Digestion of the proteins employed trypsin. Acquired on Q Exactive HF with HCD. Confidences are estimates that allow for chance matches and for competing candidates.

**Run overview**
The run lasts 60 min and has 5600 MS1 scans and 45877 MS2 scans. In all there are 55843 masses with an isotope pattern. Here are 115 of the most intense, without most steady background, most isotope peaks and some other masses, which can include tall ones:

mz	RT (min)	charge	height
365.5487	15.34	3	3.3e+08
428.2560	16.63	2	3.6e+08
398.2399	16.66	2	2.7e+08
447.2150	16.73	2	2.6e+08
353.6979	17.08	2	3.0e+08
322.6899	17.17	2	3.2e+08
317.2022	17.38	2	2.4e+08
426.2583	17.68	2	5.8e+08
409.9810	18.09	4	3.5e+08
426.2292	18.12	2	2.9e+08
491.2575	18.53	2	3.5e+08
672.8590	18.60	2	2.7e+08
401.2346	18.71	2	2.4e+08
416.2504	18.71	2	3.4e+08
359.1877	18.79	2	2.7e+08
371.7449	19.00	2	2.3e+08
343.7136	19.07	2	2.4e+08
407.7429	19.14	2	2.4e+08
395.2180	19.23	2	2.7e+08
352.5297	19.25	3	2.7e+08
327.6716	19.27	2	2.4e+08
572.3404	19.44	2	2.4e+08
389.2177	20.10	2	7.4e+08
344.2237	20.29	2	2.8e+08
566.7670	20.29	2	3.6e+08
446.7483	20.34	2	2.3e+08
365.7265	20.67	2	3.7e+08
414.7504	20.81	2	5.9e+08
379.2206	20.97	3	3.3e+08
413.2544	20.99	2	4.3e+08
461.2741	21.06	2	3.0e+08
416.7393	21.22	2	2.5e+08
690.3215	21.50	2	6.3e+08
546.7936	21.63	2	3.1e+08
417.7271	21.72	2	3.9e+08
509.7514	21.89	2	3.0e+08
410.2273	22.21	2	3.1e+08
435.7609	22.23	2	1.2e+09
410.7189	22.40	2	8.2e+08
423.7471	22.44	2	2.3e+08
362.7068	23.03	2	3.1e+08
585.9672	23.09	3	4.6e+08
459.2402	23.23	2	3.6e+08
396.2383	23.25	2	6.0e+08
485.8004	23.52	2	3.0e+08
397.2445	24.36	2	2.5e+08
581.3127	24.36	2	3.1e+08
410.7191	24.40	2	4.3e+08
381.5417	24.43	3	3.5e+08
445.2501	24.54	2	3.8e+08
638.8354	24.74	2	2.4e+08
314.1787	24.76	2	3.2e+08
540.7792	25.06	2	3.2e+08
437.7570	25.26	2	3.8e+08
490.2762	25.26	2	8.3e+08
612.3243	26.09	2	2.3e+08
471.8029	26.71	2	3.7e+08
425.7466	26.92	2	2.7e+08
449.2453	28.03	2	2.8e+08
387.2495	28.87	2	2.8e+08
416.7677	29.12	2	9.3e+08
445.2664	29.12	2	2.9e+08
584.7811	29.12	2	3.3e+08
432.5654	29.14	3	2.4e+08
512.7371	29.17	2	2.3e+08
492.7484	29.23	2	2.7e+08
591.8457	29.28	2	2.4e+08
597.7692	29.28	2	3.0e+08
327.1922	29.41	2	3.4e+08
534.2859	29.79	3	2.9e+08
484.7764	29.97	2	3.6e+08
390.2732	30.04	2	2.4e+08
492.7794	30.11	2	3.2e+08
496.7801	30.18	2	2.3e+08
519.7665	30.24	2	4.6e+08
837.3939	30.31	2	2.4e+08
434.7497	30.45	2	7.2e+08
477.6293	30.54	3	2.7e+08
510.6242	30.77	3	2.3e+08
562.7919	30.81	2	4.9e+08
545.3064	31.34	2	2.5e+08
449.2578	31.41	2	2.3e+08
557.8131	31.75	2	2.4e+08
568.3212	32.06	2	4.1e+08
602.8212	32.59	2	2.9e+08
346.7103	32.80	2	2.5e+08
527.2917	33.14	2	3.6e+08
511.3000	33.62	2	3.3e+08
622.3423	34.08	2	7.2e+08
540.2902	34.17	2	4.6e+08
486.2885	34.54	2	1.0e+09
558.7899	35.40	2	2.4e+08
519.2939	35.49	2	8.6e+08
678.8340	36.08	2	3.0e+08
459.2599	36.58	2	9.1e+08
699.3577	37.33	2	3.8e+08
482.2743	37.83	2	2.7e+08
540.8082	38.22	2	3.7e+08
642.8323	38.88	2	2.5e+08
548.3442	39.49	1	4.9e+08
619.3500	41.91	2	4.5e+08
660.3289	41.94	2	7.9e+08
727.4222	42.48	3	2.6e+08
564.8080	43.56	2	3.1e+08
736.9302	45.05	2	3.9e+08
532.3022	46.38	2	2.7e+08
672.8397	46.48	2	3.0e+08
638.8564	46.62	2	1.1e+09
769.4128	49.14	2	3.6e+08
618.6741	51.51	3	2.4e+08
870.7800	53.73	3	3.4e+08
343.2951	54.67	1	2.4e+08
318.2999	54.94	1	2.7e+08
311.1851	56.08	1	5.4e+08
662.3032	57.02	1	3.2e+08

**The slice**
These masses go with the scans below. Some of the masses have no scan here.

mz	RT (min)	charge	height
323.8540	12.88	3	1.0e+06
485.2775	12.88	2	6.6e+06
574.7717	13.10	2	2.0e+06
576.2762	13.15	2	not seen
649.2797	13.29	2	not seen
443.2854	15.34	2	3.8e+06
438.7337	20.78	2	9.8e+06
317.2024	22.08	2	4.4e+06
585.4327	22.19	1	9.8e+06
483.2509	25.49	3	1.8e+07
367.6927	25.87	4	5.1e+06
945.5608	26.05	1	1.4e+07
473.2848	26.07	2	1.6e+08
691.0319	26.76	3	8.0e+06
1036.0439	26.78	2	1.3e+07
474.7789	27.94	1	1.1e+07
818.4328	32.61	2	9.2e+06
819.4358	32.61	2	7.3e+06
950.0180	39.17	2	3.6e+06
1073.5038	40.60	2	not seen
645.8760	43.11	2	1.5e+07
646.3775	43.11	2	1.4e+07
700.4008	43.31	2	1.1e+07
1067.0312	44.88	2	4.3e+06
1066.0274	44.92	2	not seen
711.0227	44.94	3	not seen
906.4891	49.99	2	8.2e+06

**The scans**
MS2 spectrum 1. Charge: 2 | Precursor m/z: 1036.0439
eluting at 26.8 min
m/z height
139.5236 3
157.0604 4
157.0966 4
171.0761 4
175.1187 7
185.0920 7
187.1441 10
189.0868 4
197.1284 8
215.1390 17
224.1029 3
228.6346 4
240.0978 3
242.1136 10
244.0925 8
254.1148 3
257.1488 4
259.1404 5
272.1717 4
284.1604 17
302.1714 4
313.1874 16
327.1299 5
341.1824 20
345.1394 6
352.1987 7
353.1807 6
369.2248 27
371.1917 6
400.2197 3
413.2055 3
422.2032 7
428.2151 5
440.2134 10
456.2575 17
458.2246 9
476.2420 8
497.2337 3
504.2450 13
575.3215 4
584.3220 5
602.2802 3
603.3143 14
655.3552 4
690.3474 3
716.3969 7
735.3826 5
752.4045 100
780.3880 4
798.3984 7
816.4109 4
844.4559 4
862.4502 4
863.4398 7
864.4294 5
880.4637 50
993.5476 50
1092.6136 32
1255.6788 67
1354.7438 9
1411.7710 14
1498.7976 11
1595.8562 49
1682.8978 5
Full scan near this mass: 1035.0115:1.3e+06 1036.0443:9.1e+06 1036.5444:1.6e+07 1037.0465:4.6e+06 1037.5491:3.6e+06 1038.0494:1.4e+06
Peptide: LTSSSPSGVYVIQPAQSPPR (confidence 0.99)
Annotation: 175.1187 (y(1)) | 272.1717 (y(2)) | 369.2248 (y(3)) | 456.2575 (y(4)) | 655.3552 (y(6)) | 752.4045 (y(7)) | 880.4637 (y(8)) | 993.5476 (y(9)) | 1092.6136 (y(10)) | 1255.6788 (y(11)) | 1354.7438 (y(12)) | 1411.7710 (y(13)) | 1498.7976 (y(14)) | 1595.8562 (y(15)) | 1682.8978 (y(16)) | 215.1390 (b(2)) | 302.1714 (b(3)) | 816.4109 (b(9)) | 352.1987 (y(3)-NH3) | 735.3826 (y(7)-NH3) | 862.4502 (y(8)-H2O) | 863.4398 (y(8)-NH3) | 197.1284 (b(2)-H2O) | 284.1604 (b(3)-H2O) | 371.1917 (b(4)-H2O) | 458.2246 (b(5)-H2O) | 798.3984 (b(9)-H2O) | 187.1441 (a(2)) | 157.0966 (int(GV)) | 171.0761 (int(TS-H2O)) | 185.0920 (int(SP)) | 189.0868 (int(TS)) | 224.1029 (int(PSG-H2O)) | 242.1136 (int(PSG)) | 341.1824 (int(PSGV)) | 504.2450 (int(PSGVY)) | 603.3143 (int(PSGVYV))

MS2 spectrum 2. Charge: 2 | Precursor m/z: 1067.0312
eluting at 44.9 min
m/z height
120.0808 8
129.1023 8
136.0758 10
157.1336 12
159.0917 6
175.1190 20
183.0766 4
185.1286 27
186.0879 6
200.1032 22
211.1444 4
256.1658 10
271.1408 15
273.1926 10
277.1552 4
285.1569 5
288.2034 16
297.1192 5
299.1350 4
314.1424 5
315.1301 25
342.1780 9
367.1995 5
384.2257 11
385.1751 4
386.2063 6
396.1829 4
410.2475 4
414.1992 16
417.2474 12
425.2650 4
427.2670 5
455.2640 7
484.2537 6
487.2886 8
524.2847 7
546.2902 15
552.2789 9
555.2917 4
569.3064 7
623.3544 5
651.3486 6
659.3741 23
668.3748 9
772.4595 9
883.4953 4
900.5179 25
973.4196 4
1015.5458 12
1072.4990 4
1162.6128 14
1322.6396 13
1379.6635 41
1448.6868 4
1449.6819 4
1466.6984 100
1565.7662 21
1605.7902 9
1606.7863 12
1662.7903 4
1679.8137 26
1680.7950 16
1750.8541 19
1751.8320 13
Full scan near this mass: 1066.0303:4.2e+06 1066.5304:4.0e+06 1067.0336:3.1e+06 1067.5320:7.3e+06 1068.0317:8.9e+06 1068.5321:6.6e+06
Peptide: ADQVIPGWTEALTMMPVGSK at M+2 (confidence 0.50) or GRGALM[Oxidation]GQRNTYGAEEHLR at M+1 (confidence 0.10)
Different peptides fit this precursor.
Annotation (first sequence): 487.2886 (y(5)) | 315.1301 (b(3)) | 414.1992 (b(4)) | 129.1023 (y(1)-H2O) | 297.1192 (b(3)-H2O) | 396.1829 (b(4)-H2O) | 386.2063 (a(4)) | 159.0917 (imm(W))

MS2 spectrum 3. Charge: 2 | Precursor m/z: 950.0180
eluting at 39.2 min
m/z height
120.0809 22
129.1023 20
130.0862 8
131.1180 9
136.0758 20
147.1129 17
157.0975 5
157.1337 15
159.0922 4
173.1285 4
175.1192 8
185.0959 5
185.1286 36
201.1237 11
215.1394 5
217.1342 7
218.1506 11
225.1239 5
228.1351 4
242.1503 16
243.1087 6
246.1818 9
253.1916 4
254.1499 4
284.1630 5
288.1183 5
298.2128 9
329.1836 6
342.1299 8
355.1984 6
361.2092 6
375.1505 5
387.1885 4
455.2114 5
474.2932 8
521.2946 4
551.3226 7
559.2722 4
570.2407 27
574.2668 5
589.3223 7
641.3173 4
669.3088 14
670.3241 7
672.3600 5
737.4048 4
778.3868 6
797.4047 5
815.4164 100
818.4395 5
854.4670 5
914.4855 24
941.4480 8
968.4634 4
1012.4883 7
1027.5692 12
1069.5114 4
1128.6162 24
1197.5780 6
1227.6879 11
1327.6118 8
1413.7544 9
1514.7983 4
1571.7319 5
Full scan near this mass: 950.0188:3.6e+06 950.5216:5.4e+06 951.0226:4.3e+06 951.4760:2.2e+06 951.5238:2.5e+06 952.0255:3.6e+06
Peptide: LALSTGEVTLVPEDLDVK (confidence 0.99)
Annotation: 147.1129 (y(1)) | 246.1818 (y(2)) | 361.2092 (y(3)) | 474.2932 (y(4)) | 589.3223 (y(5)) | 815.4164 (y(7)) | 914.4855 (y(8)) | 1027.5692 (y(9)) | 1128.6162 (y(10)) | 1227.6879 (y(11)) | 1413.7544 (y(13)) | 1514.7983 (y(14)) | 185.1286 (b(2)) | 298.2128 (b(3)) | 672.3600 (b(7)) | 129.1023 (y(1)-H2O) | 130.0862 (y(1)-NH3) | 797.4047 (y(7)-H2O) | 854.4670 (b(9)-H2O) | 157.1337 (a(2)) | 173.1285 (int(LS-CO)) | 201.1237 (int(LS)) | 215.1394 (int(TL)) | 288.1183 (int(TGE)) | 342.1299 (int(PED)) | 375.1505 (int(STGE)) | 387.1885 (int(TGEV)) | 455.2114 (int(PEDL)) | 570.2407 (int(PEDLD)) | 669.3088 (int(PEDLDV))

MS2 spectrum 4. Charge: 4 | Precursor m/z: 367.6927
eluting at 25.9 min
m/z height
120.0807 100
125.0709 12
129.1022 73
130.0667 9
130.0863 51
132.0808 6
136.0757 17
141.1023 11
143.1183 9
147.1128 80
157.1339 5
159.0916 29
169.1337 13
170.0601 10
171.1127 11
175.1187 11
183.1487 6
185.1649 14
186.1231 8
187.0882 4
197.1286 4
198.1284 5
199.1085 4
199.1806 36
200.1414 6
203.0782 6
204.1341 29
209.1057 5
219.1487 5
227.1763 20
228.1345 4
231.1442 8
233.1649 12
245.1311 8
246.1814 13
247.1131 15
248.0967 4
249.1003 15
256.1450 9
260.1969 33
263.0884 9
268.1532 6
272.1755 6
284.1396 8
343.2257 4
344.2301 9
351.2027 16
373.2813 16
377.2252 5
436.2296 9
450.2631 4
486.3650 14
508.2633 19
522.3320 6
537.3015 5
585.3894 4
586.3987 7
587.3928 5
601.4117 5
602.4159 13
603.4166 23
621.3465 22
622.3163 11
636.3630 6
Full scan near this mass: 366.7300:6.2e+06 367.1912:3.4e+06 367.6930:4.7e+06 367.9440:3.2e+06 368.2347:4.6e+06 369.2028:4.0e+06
Peptide: TPWLDGHHAVFGK at M+3 (confidence 0.80)
Annotation: 147.1128 (y(1)) | 204.1341 (y(2)) | 351.2027 (y(3)) | 199.1085 (b(2)) | 129.1022 (y(1)-H2O) | 130.0863 (y(1)-NH3) | 186.1231 (y(2)-H2O) | 171.1127 (a(2)) | 120.0807 (imm(F)) | 159.0916 (imm(W))

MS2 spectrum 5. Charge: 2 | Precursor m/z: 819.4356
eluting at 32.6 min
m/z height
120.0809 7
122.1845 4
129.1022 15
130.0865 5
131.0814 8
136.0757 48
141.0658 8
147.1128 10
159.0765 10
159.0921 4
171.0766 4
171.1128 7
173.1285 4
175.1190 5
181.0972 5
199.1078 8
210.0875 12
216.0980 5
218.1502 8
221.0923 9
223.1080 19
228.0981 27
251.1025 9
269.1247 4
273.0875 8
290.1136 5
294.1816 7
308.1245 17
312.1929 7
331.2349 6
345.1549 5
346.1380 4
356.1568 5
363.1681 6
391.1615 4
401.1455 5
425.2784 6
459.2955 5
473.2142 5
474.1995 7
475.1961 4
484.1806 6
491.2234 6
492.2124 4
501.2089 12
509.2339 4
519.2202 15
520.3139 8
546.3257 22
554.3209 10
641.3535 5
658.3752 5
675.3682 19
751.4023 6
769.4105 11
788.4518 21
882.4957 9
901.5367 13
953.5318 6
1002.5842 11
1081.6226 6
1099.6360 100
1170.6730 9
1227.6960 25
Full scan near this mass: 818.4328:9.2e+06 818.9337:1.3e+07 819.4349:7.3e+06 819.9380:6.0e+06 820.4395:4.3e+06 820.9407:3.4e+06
Peptide: GTSYGAPTLLESQLAK at M+2 (confidence 0.99)
Annotation: 147.1128 (y(1)) | 218.1502 (y(2)) | 331.2349 (y(3)) | 459.2955 (y(4)) | 546.3257 (y(5)) | 675.3682 (y(6)) | 788.4518 (y(7)) | 901.5367 (y(8)) | 1002.5842 (y(9)) | 1099.6360 (y(10)) | 1170.6730 (y(11)) | 1227.6960 (y(12)) | 159.0765 (b(2)) | 129.1022 (y(1)-H2O) | 130.0865 (y(1)-NH3) | 1081.6226 (y(10)-H2O) | 141.0658 (b(2)-H2O) | 228.0981 (b(3)-H2O) | 391.1615 (b(4)-H2O) | 519.2202 (b(6)-H2O) | 131.0814 (a(2)) | 171.1128 (int(PT-CO)) | 181.0972 (int(PT-H2O)) | 199.1078 (int(PT)) | 216.0980 (int(SQ)) | 221.0923 (int(YG)) | 223.1080 (int(SY-CO)) | 251.1025 (int(SY)) | 290.1136 (int(SYG-H2O)) | 294.1816 (int(PTL-H2O)) | 308.1245 (int(SYG)) | 312.1929 (int(PTL)) | 425.2784 (int(PTLL)) | 554.3209 (int(PTLLE)) | 641.3535 (int(PTLLES)) | 136.0757 (imm(Y))

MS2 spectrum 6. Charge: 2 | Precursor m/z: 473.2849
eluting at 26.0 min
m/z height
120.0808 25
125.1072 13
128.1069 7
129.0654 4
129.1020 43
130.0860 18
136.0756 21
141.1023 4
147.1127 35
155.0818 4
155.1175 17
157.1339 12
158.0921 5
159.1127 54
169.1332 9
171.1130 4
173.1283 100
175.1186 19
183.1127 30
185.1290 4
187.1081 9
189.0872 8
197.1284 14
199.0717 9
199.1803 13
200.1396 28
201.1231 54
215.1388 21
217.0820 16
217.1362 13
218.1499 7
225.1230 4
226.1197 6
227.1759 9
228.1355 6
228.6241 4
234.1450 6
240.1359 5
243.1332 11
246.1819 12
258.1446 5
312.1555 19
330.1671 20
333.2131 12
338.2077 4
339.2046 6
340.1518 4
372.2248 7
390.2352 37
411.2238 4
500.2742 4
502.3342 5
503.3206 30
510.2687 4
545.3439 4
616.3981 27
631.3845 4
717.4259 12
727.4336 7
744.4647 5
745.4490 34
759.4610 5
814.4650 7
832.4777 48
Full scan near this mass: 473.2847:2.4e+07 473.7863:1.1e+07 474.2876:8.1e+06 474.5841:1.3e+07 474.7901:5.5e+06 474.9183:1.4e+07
Peptide: LSELLGSVK (confidence 0.99)
Annotation: 147.1127 (y(1)) | 246.1819 (y(2)) | 333.2131 (y(3)) | 390.2352 (y(4)) | 503.3206 (y(5)) | 616.3981 (y(6)) | 745.4490 (y(7)) | 832.4777 (y(8)) | 201.1231 (b(2)) | 330.1671 (b(3)) | 129.1020 (y(1)-H2O) | 130.0860 (y(1)-NH3) | 372.2248 (y(4)-H2O) | 187.1081 (y(4)-NH3++) | 727.4336 (y(7)-H2O) | 814.4650 (y(8)-H2O) | 183.1127 (b(2)-H2O) | 312.1555 (b(3)-H2O) | 173.1283 (a(2)) | 171.1130 (int(LG)) | 189.0872 (int(SE-CO)) | 199.0717 (int(SE-H2O)) | 199.1803 (int(LL-CO)) | 215.1388 (int(EL-CO)) | 217.0820 (int(SE)) | 225.1230 (int(EL-H2O)) | 227.1759 (int(LL)) | 240.1359 (int(LGS-H2O)) | 243.1332 (int(EL)) | 258.1446 (int(LGS))

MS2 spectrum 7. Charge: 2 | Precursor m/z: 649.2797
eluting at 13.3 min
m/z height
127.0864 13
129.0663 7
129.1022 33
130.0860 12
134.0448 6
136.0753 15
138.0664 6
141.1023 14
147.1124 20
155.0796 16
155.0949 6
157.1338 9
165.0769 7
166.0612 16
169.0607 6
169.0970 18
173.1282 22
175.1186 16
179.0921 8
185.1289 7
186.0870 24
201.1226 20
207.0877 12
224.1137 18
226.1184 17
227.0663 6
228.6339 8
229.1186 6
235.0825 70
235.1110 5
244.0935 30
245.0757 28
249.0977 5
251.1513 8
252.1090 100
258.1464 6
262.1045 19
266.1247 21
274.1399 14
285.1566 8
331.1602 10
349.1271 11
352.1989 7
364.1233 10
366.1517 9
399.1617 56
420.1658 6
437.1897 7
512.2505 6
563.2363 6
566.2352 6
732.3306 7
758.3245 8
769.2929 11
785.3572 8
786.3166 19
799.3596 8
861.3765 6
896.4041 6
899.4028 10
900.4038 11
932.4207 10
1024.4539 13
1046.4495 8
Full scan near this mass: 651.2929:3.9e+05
Peptide: NHNAEGYIHQD (confidence 0.99)
Annotation: 134.0448 (y(1)) | 262.1045 (y(2)) | 399.1617 (y(3)) | 512.2505 (y(4)) | 732.3306 (y(6)) | 861.3765 (y(7)) | 932.4207 (y(8)) | 1046.4495 (y(9)) | 252.1090 (b(2)) | 366.1517 (b(3)) | 437.1897 (b(4)) | 566.2352 (b(5)) | 786.3166 (b(7)) | 899.4028 (b(8)) | 244.0935 (y(2)-H2O) | 245.0757 (y(2)-NH3) | 235.0825 (b(2)-NH3) | 349.1271 (b(3)-NH3) | 420.1658 (b(4)-NH3) | 769.2929 (b(7)-NH3) | 224.1137 (a(2)) | 758.3245 (a(7)) | 186.0870 (int(NA)) | 251.1513 (int(IH)) | 266.1247 (int(HQ)) | 136.0753 (imm(Y)) | 900.4038 (b(8) isotope)

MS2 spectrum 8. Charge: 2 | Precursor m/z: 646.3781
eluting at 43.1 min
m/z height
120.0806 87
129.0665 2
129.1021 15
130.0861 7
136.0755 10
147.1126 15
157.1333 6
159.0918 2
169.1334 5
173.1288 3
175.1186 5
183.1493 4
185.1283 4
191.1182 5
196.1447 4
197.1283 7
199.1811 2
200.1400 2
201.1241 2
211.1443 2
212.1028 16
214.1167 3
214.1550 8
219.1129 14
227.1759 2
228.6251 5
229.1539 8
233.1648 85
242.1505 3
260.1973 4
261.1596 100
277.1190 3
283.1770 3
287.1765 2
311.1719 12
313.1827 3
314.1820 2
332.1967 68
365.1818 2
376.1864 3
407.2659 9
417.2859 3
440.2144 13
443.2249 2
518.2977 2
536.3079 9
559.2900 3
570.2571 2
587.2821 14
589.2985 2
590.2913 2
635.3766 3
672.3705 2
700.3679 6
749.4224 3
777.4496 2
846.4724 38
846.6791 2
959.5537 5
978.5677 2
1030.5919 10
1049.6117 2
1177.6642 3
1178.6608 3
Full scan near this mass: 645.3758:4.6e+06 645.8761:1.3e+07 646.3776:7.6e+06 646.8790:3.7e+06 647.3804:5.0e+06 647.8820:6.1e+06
Peptide: IFALPNVEFIK at M+1 (confidence 0.99)
Annotation: 147.1126 (y(1)) | 260.1973 (y(2)) | 407.2659 (y(3)) | 536.3079 (y(4)) | 635.3766 (y(5)) | 749.4224 (y(6)) | 846.4724 (y(7)) | 959.5537 (y(8)) | 1030.5919 (y(9)) | 1177.6642 (y(10)) | 261.1596 (b(2)) | 332.1967 (b(3)) | 129.1021 (y(1)-H2O) | 130.0861 (y(1)-NH3) | 518.2977 (y(4)-H2O) | 233.1648 (a(2)) | 157.1333 (int(AL-CO)) | 183.1493 (int(LP-CO)) | 185.1283 (int(AL)) | 191.1182 (int(FA-CO)) | 211.1443 (int(LP)) | 212.1028 (int(PN)) | 214.1167 (int(NV)) | 219.1129 (int(FA)) | 277.1190 (int(EF)) | 311.1719 (int(PNV)) | 376.1864 (int(VEF)) | 440.2144 (int(PNVE)) | 587.2821 (int(PNVEF)) | 700.3679 (int(PNVEFI)) | 120.0806 (imm(F)) | 1178.6608 (y(10) isotope)

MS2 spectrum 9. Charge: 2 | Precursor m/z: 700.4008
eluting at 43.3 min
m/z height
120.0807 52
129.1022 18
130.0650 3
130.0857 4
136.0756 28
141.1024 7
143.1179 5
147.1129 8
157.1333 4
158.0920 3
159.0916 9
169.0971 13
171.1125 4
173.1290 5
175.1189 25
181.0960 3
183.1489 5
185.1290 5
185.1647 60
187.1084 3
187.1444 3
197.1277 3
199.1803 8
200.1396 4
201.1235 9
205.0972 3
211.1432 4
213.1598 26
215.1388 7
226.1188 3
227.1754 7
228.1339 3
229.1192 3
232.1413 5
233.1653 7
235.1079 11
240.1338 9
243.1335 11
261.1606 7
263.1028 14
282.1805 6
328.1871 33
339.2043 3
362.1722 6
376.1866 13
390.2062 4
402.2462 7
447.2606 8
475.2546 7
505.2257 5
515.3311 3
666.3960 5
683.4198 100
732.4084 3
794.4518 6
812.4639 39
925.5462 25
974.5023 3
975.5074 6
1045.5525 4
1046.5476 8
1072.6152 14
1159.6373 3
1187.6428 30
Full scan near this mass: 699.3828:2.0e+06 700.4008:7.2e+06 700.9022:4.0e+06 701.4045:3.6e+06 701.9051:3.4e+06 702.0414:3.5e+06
Peptide: LVDFLEPALGIGR (confidence 0.99)
Annotation: 175.1189 (y(1)) | 232.1413 (y(2)) | 402.2462 (y(4)) | 515.3311 (y(5)) | 683.4198 (y(7)) | 812.4639 (y(8)) | 925.5462 (y(9)) | 1072.6152 (y(10)) | 1187.6428 (y(11)) | 213.1598 (b(2)) | 328.1871 (b(3)) | 475.2546 (b(4)) | 158.0920 (y(1)-NH3) | 666.3960 (y(7)-NH3) | 794.4518 (y(8)-H2O) | 185.1647 (a(2)) | 447.2606 (a(4)) | 141.1024 (int(PA-CO)) | 143.1179 (int(LG-CO)) | 157.1333 (int(AL-CO)) | 169.0971 (int(PA)) | 171.1125 (int(LG)) | 185.1290 (int(AL)) | 215.1388 (int(LE-CO)) | 228.1339 (int(GIG)) | 233.1653 (int(FL-CO)) | 235.1079 (int(DF-CO)) | 243.1335 (int(LE)) | 261.1606 (int(FL)) | 263.1028 (int(DF)) | 282.1805 (int(PAL)) | 339.2043 (int(PALG)) | 362.1722 (int(VDF)) | 376.1866 (int(DFL)) | 505.2257 (int(DFLE)) | 120.0807 (imm(F))

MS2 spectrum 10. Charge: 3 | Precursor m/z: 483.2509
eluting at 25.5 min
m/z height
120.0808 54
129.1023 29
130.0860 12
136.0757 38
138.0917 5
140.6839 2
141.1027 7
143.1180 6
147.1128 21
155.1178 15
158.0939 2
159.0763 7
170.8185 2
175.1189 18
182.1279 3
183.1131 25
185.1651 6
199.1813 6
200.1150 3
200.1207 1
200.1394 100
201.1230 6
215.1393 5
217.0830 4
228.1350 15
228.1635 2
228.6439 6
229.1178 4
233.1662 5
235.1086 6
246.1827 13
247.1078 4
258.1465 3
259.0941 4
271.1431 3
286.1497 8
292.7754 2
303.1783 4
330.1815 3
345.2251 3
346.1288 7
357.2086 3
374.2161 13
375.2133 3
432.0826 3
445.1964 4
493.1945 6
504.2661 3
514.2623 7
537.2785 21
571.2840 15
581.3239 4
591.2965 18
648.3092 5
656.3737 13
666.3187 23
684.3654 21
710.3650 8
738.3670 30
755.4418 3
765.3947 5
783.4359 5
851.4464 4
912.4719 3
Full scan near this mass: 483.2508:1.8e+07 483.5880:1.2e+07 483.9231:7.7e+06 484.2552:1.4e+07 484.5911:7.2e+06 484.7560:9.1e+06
Peptide: unassigned

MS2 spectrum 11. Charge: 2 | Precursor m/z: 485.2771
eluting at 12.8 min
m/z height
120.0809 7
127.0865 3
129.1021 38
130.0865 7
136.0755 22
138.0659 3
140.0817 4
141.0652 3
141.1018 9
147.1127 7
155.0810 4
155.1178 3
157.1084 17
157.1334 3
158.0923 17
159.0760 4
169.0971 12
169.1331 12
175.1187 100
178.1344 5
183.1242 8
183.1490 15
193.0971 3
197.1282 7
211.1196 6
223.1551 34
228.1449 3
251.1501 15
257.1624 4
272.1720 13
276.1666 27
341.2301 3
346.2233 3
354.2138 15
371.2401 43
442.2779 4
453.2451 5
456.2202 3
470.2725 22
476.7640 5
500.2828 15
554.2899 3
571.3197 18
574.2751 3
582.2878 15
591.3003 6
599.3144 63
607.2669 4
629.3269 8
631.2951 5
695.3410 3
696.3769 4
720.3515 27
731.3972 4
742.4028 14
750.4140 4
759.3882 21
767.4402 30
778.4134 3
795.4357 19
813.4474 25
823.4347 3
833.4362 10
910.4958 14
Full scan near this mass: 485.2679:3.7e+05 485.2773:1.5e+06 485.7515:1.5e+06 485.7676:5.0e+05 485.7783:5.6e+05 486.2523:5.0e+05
Peptide: RAIEEPVR (confidence 0.99)
Annotation: 175.1187 (y(1)) | 371.2401 (y(3)) | 500.2828 (y(4)) | 629.3269 (y(5)) | 742.4028 (y(6)) | 813.4474 (y(7)) | 228.1449 (b(2)) | 341.2301 (b(3)) | 470.2725 (b(4)) | 599.3144 (b(5)) | 795.4357 (b(7)) | 157.1084 (y(1)-H2O) | 158.0923 (y(1)-NH3) | 257.1624 (y(2)-NH3) | 354.2138 (y(3)-NH3) | 211.1196 (b(2)-NH3) | 453.2451 (b(4)-NH3) | 582.2878 (b(5)-NH3) | 778.4134 (b(7)-NH3) | 442.2779 (a(4)) | 571.3197 (a(5)) | 767.4402 (a(7)) | 476.7640 (precursor-NH3++) | 169.1331 (int(PV-CO)) | 197.1282 (int(PV))
Looks chimeric with: HILSEDTR, 2+, precursor 485.75. Ions: 251.1501 (b(2)) | 276.1666 (y(2)) | 607.2669 (y(5)) | 695.3410 (b(6)) | 720.3515 (y(6)) | 833.4362 (y(7))

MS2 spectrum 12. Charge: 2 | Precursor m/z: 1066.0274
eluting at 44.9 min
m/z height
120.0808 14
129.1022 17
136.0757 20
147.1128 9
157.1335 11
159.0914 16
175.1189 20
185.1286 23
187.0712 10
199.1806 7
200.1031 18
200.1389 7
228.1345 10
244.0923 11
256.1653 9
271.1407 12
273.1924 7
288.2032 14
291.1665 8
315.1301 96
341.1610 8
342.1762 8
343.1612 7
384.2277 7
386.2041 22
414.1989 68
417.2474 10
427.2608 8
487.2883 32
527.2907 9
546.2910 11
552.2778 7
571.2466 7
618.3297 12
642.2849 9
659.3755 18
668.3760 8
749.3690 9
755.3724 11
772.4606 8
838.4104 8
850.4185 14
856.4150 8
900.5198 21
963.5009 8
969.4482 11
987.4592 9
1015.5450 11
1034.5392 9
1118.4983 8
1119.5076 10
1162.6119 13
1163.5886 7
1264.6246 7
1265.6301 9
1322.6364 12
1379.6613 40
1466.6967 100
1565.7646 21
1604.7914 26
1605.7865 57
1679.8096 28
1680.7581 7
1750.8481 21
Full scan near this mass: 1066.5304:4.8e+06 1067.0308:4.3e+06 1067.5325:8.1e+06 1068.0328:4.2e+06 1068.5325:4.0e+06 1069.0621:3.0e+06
Peptide: ADQVIPGWTEALTMMPVGSK (confidence 0.99)
Annotation: 147.1128 (y(1)) | 291.1665 (y(3)) | 487.2883 (y(5)) | 618.3297 (y(6)) | 749.3690 (y(7)) | 850.4185 (y(8)) | 963.5009 (y(9)) | 1034.5392 (y(10)) | 1163.5886 (y(11)) | 1264.6246 (y(12)) | 1604.7914 (y(15)) | 187.0712 (b(2)) | 315.1301 (b(3)) | 414.1989 (b(4)) | 129.1022 (y(1)-H2O) | 386.2041 (a(4)) | 341.1610 (int(PGW)) | 343.1612 (int(DQV)) | 642.2849 (int(PGWTEA)) | 159.0914 (imm(W)) | 1265.6301 (y(12) isotope)

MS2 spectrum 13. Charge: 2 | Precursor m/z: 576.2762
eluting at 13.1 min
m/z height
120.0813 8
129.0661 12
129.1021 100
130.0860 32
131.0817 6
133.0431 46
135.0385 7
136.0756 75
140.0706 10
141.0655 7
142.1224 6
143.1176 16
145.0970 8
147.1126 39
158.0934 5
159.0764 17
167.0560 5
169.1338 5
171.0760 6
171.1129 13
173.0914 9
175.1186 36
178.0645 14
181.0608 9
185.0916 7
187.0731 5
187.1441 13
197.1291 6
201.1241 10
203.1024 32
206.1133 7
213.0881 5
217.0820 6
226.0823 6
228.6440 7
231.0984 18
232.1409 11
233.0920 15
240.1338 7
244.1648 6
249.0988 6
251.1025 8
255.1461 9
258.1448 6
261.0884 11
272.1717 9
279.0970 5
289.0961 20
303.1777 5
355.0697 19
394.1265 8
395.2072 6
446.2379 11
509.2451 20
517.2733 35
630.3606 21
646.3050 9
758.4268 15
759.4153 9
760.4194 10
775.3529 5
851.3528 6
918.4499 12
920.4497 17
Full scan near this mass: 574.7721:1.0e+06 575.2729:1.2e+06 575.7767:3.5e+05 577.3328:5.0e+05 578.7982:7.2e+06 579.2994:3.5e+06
Peptide: TEC[Carbamidomethyl]QIASSPR at M+3 (confidence 0.99)
Annotation: 175.1186 (y(1)) | 272.1717 (y(2)) | 446.2379 (y(4)) | 517.2733 (y(5)) | 630.3606 (y(6)) | 758.4268 (y(7)) | 918.4499 (y(8)) | 231.0984 (b(2)) | 158.0934 (y(1)-NH3) | 255.1461 (y(2)-NH3) | 213.0881 (b(2)-H2O) | 203.1024 (a(2)) | 133.0431 (imm(C(cam)))

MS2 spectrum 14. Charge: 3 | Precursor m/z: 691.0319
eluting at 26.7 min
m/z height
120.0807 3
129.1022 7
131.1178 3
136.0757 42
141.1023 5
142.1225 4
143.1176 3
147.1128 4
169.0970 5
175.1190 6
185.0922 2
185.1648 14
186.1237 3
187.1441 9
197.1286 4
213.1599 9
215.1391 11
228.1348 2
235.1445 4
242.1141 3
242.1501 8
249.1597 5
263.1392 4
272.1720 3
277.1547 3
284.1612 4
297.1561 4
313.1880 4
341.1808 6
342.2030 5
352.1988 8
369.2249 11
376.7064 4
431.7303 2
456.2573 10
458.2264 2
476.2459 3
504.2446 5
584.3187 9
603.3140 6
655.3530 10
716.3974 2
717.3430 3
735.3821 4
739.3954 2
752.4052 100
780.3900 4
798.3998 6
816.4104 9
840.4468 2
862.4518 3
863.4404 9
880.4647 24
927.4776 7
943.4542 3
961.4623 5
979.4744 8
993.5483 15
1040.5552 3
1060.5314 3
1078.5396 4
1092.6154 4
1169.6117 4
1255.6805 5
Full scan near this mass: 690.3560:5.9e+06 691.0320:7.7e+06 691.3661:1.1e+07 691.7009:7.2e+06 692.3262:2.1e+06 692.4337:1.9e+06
Same neutral mass as scan 1, at another charge and at about the same time. The peaks in common include scan 1's y(3), y(4), y(6), y(7), y(8), y(9), y(10) and y(11).
Peptide: LTSSSPSGVYVIQPAQSPPR (confidence 0.99)
Annotation: 175.1190 (y(1)) | 272.1720 (y(2)) | 369.2249 (y(3)) | 456.2573 (y(4)) | 584.3187 (y(5)) | 655.3530 (y(6)) | 752.4052 (y(7)) | 376.7064 (y(7)++) | 880.4647 (y(8)) | 993.5483 (y(9)) | 1092.6154 (y(10)) | 1255.6805 (y(11)) | 215.1391 (b(2)) | 717.3430 (b(8)) | 816.4104 (b(9)) | 979.4744 (b(10)) | 1078.5396 (b(11)) | 352.1988 (y(3)-NH3) | 735.3821 (y(7)-NH3) | 862.4518 (y(8)-H2O) | 863.4404 (y(8)-NH3) | 431.7303 (y(8)-H2O++) | 197.1286 (b(2)-H2O) | 284.1612 (b(3)-H2O) | 458.2264 (b(5)-H2O) | 798.3998 (b(9)-H2O) | 961.4623 (b(10)-H2O) | 1060.5314 (b(11)-H2O) | 187.1441 (a(2)) | 141.1023 (int(PA-CO)) | 169.0970 (int(PA)) | 185.0922 (int(SP)) | 185.1648 (int(VI-CO)) | 213.1599 (int(VI)) | 235.1445 (int(VY-CO)) | 242.1141 (int(PSG)) | 242.1501 (int(IQ)) | 263.1392 (int(VY)) | 297.1561 (int(QPA)) | 341.1808 (int(PSGV)) | 504.2446 (int(PSGVY)) | 603.3140 (int(PSGVYV)) | 136.0757 (imm(Y))

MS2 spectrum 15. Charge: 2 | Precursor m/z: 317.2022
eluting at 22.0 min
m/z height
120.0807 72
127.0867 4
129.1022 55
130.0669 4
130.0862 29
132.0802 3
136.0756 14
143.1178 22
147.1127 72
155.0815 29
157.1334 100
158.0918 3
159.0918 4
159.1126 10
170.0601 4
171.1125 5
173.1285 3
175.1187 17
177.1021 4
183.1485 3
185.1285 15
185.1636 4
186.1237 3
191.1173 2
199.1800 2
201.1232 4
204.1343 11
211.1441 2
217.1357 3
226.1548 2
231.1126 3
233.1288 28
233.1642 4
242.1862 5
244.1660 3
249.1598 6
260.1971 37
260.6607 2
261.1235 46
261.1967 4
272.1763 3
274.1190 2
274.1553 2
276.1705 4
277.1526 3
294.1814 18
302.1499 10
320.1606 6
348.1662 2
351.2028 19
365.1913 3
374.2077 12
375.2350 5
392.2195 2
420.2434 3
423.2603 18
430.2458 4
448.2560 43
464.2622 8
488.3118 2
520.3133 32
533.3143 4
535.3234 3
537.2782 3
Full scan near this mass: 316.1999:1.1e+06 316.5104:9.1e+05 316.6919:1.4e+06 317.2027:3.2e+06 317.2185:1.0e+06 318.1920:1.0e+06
Peptide: no peptide assigned

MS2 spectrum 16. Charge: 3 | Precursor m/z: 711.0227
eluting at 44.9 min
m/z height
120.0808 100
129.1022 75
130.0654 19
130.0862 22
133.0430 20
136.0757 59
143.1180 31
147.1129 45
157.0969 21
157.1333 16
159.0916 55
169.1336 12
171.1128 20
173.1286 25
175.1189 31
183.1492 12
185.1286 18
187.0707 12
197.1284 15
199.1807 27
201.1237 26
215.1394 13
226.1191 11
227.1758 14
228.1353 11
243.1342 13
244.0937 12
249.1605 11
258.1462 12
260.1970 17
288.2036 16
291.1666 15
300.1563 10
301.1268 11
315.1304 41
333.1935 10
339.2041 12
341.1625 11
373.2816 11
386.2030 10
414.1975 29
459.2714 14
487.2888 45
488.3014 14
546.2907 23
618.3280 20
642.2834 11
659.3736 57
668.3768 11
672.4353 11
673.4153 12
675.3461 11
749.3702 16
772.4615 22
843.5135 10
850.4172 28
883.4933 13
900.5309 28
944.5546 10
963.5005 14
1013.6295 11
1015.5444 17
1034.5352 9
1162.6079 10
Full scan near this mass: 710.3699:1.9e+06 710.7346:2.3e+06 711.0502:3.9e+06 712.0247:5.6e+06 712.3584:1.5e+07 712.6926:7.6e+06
The same neutral mass as scan 12, in a different charge state and at about the same time. The peaks in common include that scan's y(1), y(3), y(5), y(6), y(7), y(8), y(9) and y(10).
Peptide: ADQVIPGWTEALTMMPVGSK (confidence 0.99)
Annotation: 147.1129 (y(1)) | 291.1666 (y(3)) | 487.2888 (y(5)) | 618.3280 (y(6)) | 749.3702 (y(7)) | 850.4172 (y(8)) | 963.5005 (y(9)) | 1034.5352 (y(10)) | 187.0707 (b(2)) | 315.1304 (b(3)) | 414.1975 (b(4)) | 129.1022 (y(1)-H2O) | 130.0862 (y(1)-NH3) | 386.2030 (a(4)) | 341.1625 (int(PGW)) | 159.0916 (imm(W))

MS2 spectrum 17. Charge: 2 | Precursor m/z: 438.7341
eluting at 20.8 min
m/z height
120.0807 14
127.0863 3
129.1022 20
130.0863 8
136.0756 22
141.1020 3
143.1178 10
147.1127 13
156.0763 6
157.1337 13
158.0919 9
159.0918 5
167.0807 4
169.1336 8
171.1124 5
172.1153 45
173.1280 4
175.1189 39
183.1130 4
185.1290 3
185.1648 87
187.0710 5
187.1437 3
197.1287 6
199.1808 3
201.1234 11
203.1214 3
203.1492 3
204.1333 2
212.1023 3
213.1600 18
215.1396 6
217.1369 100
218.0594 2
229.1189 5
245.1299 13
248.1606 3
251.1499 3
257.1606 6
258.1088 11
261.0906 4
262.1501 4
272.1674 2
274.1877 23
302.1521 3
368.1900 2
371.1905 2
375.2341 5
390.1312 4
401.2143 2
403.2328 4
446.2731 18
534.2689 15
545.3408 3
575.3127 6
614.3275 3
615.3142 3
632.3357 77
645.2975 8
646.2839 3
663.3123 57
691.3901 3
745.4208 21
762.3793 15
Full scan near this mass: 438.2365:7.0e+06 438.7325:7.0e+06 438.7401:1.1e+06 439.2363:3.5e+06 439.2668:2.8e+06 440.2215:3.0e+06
Peptide: MLGEALSR (confidence 0.99)
Annotation: 175.1189 (y(1)) | 262.1501 (y(2)) | 375.2341 (y(3)) | 446.2731 (y(4)) | 575.3127 (y(5)) | 632.3357 (y(6)) | 745.4208 (y(7)) | 245.1299 (b(2)) | 302.1521 (b(3)) | 615.3142 (b(6)) | 158.0919 (y(1)-NH3) | 614.3275 (y(6)-H2O) | 217.1369 (a(2)) | 258.1088 (int(GEA)) | 371.1905 (int(LGEA))

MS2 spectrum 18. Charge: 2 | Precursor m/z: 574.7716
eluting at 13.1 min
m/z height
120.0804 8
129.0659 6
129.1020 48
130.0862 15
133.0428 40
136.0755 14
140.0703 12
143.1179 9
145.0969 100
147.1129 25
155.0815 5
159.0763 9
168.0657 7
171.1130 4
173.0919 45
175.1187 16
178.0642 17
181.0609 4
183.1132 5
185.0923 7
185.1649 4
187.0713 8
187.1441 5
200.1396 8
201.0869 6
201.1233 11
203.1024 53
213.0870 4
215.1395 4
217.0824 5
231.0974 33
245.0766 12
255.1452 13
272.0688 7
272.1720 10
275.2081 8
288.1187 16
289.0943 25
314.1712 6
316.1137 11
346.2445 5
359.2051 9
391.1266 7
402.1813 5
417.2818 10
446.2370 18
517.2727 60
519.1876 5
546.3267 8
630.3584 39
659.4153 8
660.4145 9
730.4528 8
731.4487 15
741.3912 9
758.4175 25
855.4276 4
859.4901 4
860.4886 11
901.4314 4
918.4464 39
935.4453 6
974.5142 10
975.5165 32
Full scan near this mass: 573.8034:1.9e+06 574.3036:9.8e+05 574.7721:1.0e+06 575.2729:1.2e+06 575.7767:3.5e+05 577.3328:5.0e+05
Peptide: TEC[Carbamidomethyl]QIASSPR (confidence 0.99)
Annotation: 175.1187 (y(1)) | 272.1720 (y(2)) | 359.2051 (y(3)) | 446.2370 (y(4)) | 517.2727 (y(5)) | 630.3584 (y(6)) | 758.4175 (y(7)) | 918.4464 (y(8)) | 231.0974 (b(2)) | 391.1266 (b(3)) | 519.1876 (b(4)) | 255.1452 (y(2)-NH3) | 741.3912 (y(7)-NH3) | 213.0870 (b(2)-H2O) | 203.1024 (a(2)) | 402.1813 (int(C[Carbamidomethyl]QI)) | 133.0428 (imm(C(cam)))

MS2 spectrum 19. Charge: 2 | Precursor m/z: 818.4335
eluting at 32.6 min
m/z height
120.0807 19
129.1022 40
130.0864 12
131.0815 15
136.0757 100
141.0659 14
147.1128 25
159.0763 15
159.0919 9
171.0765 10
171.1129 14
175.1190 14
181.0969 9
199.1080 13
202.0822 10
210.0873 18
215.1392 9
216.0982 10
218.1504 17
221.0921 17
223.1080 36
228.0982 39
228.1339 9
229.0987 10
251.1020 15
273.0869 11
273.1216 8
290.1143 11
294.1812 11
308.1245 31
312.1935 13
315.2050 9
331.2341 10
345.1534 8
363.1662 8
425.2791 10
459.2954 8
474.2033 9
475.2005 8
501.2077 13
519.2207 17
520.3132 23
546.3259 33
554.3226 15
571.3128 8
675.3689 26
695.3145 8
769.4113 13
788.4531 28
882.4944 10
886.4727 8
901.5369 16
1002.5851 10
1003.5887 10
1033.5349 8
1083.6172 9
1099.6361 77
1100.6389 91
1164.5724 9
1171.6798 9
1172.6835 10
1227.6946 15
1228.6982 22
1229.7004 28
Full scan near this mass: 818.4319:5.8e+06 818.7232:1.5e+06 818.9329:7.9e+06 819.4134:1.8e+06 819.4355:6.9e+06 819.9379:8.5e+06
Peptide: GTSYGAPTLLESQLAK (confidence 0.99)
Annotation: 147.1128 (y(1)) | 218.1504 (y(2)) | 331.2341 (y(3)) | 459.2954 (y(4)) | 546.3259 (y(5)) | 675.3689 (y(6)) | 788.4531 (y(7)) | 901.5369 (y(8)) | 1002.5851 (y(9)) | 1099.6361 (y(10)) | 1227.6946 (y(12)) | 159.0763 (b(2)) | 129.1022 (y(1)-H2O) | 130.0864 (y(1)-NH3) | 141.0659 (b(2)-H2O) | 228.0982 (b(3)-H2O) | 519.2207 (b(6)-H2O) | 131.0815 (a(2)) | 171.1129 (int(PT-CO)) | 181.0969 (int(PT-H2O)) | 199.1080 (int(PT)) | 215.1392 (int(TL)) | 216.0982 (int(SQ)) | 221.0921 (int(YG)) | 223.1080 (int(SY-CO)) | 251.1020 (int(SY)) | 290.1143 (int(SYG-H2O)) | 294.1812 (int(PTL-H2O)) | 308.1245 (int(SYG)) | 312.1935 (int(PTL)) | 425.2791 (int(PTLL)) | 554.3226 (int(PTLLE)) | 136.0757 (imm(Y)) | 1003.5887 (y(9) isotope) | 1100.6389 (y(10) isotope) | 1228.6982 (y(12) isotope) | 1229.7004 (y(12) 2nd isotope)

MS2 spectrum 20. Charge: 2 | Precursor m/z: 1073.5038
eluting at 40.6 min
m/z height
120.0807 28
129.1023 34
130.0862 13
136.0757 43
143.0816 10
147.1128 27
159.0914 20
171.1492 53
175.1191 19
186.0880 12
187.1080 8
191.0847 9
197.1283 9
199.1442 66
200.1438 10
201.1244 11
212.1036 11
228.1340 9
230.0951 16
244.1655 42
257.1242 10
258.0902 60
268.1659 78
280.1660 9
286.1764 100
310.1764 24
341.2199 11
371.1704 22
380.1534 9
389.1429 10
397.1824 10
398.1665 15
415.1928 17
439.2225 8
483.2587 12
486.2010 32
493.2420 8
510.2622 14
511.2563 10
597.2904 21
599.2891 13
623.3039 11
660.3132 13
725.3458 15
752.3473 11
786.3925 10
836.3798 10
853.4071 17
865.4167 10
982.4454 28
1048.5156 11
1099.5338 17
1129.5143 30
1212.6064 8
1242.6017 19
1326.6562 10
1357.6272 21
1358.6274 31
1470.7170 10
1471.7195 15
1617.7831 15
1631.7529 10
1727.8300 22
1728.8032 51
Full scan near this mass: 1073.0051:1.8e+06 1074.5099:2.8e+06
Peptide: VVSMPC[Carbamidomethyl]IDLFEQQSAEYK at M+2 (confidence 0.98)
Annotation: 147.1128 (y(1)) | 310.1764 (y(2)) | 439.2225 (y(3)) | 510.2622 (y(4)) | 597.2904 (y(5)) | 725.3458 (y(6)) | 853.4071 (y(7)) | 982.4454 (y(8)) | 1129.5143 (y(9)) | 1242.6017 (y(10)) | 1357.6272 (y(11)) | 1470.7170 (y(12)) | 199.1442 (b(2)) | 286.1764 (b(3)) | 129.1023 (y(1)-H2O) | 130.0862 (y(1)-NH3) | 836.3798 (y(7)-NH3) | 268.1659 (b(3)-H2O) | 171.1492 (a(2)) | 187.1080 (int(VS)) | 230.0951 (int(PC[Carbamidomethyl]-CO)) | 257.1242 (int(QQ)) | 258.0902 (int(PC[Carbamidomethyl])) | 415.1928 (int(QQSA)) | 486.2010 (int(PC[Carbamidomethyl]ID)) | 599.2891 (int(PC[Carbamidomethyl]IDL)) | 120.0807 (imm(F)) | 136.0757 (imm(Y)) | 1358.6274 (y(11) isotope) | 1471.7195 (y(12) isotope)

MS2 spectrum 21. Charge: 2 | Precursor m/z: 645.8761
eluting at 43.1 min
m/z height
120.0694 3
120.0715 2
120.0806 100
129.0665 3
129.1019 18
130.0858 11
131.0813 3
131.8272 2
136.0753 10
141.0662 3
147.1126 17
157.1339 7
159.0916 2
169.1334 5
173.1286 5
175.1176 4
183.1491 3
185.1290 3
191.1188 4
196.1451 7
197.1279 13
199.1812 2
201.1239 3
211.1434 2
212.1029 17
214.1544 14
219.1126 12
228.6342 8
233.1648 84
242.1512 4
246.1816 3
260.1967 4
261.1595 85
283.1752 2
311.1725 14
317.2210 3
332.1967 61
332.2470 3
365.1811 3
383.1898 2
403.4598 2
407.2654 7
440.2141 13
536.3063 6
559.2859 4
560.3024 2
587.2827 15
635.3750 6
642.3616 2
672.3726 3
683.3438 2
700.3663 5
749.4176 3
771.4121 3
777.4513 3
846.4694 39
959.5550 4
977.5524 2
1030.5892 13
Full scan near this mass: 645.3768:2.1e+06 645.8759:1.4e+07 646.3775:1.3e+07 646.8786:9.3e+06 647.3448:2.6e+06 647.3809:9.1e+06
Peptide: IFALPNVEFIK (confidence 0.99)
Annotation: 147.1126 (y(1)) | 260.1967 (y(2)) | 407.2654 (y(3)) | 536.3063 (y(4)) | 635.3750 (y(5)) | 749.4176 (y(6)) | 846.4694 (y(7)) | 959.5550 (y(8)) | 1030.5892 (y(9)) | 261.1595 (b(2)) | 332.1967 (b(3)) | 129.1019 (y(1)-H2O) | 130.0858 (y(1)-NH3) | 233.1648 (a(2)) | 157.1339 (int(AL-CO)) | 183.1491 (int(LP-CO)) | 185.1290 (int(AL)) | 191.1188 (int(FA-CO)) | 211.1434 (int(LP)) | 212.1029 (int(PN)) | 219.1126 (int(FA)) | 311.1725 (int(PNV)) | 440.2141 (int(PNVE)) | 587.2827 (int(PNVEF)) | 700.3663 (int(PNVEFI)) | 120.0806 (imm(F))

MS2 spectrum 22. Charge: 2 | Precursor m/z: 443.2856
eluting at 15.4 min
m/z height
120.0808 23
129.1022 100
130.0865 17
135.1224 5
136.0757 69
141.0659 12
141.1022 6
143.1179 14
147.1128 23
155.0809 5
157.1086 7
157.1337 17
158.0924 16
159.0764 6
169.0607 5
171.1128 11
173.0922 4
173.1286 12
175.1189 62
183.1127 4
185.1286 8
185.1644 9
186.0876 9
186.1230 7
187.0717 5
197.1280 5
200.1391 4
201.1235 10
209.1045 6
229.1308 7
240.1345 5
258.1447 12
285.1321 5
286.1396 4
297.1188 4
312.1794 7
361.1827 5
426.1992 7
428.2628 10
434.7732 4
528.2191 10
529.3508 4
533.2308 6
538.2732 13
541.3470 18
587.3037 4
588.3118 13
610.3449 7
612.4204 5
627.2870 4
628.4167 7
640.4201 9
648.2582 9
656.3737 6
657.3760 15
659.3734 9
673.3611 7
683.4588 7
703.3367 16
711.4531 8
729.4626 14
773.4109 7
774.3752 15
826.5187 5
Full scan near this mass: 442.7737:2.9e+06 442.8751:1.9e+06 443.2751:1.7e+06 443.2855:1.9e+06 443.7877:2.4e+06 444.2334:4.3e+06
Peptide: RTVLAVAR (confidence 0.99)
Annotation: 175.1189 (y(1)) | 529.3508 (y(5)) | 628.4167 (y(6)) | 729.4626 (y(7)) | 541.3470 (b(5)) | 640.4201 (b(6)) | 711.4531 (b(7)) | 157.1086 (y(1)-H2O) | 158.0924 (y(1)-NH3) | 229.1308 (y(2)-NH3) | 612.4204 (a(6)) | 683.4588 (a(7)) | 434.7732 (precursor-NH3++)

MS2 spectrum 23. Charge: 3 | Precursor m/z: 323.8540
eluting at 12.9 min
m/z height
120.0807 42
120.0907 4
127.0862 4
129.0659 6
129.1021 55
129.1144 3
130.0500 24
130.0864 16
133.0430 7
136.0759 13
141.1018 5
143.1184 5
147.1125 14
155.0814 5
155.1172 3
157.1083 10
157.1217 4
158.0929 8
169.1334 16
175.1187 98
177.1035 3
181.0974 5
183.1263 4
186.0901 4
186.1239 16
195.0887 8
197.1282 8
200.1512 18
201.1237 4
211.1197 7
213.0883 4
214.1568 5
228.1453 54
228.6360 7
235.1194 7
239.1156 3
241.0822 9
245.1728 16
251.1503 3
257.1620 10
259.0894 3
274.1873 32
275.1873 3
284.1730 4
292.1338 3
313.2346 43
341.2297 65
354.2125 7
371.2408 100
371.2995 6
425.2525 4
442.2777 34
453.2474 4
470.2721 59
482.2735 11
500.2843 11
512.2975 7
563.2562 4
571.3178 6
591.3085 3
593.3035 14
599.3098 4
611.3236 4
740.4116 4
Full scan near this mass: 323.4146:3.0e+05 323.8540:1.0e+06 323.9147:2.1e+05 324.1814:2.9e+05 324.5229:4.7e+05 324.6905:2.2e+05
Same neutral mass as scan 11, in a different charge state and at about the same time. Recurring here: scan 11's b(2), b(3), b(4), b(5), y(1), y(3) and y(4).
Peptide: RAIEEPVR (confidence 0.99)
Annotation: 175.1187 (y(1)) | 274.1873 (y(2)) | 371.2408 (y(3)) | 186.1239 (y(3)++) | 500.2843 (y(4)) | 228.1453 (b(2)) | 341.2297 (b(3)) | 470.2721 (b(4)) | 599.3098 (b(5)) | 157.1083 (y(1)-H2O) | 158.0929 (y(1)-NH3) | 257.1620 (y(2)-NH3) | 354.2125 (y(3)-NH3) | 482.2735 (y(4)-H2O) | 211.1197 (b(2)-NH3) | 453.2474 (b(4)-NH3) | 129.1144 (a(1)) | 200.1512 (a(2)) | 313.2346 (a(3)) | 442.2777 (a(4)) | 571.3178 (a(5)) | 169.1334 (int(PV-CO)) | 197.1282 (int(PV))

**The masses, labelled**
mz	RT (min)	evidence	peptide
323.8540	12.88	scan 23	RAIEEPVR
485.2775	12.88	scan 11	RAIEEPVR
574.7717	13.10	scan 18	TEC[Carbamidomethyl]QIASSPR
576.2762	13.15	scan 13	TEC[Carbamidomethyl]QIASSPR at M+3
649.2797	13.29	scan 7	NHNAEGYIHQD
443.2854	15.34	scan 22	RTVLAVAR
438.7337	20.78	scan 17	MLGEALSR
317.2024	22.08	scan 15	no label
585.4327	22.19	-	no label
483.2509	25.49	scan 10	no label
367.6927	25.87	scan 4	TPWLDGHHAVFGK at M+3 (uncertain)
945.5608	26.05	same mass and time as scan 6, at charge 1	LSELLGSVK
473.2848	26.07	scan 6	LSELLGSVK
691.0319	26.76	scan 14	LTSSSPSGVYVIQPAQSPPR
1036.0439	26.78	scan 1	LTSSSPSGVYVIQPAQSPPR
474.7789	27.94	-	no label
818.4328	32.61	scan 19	GTSYGAPTLLESQLAK
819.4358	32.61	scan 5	GTSYGAPTLLESQLAK at M+2
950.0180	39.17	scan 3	LALSTGEVTLVPEDLDVK
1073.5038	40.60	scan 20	VVSMPC[Carbamidomethyl]IDLFEQQSAEYK at M+2
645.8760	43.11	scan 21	IFALPNVEFIK
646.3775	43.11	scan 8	IFALPNVEFIK at M+1
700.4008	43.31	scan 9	LVDFLEPALGIGR
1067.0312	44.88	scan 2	ADQVIPGWTEALTMMPVGSK at M+2 (uncertain)
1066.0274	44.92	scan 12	ADQVIPGWTEALTMMPVGSK
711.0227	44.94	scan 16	ADQVIPGWTEALTMMPVGSK
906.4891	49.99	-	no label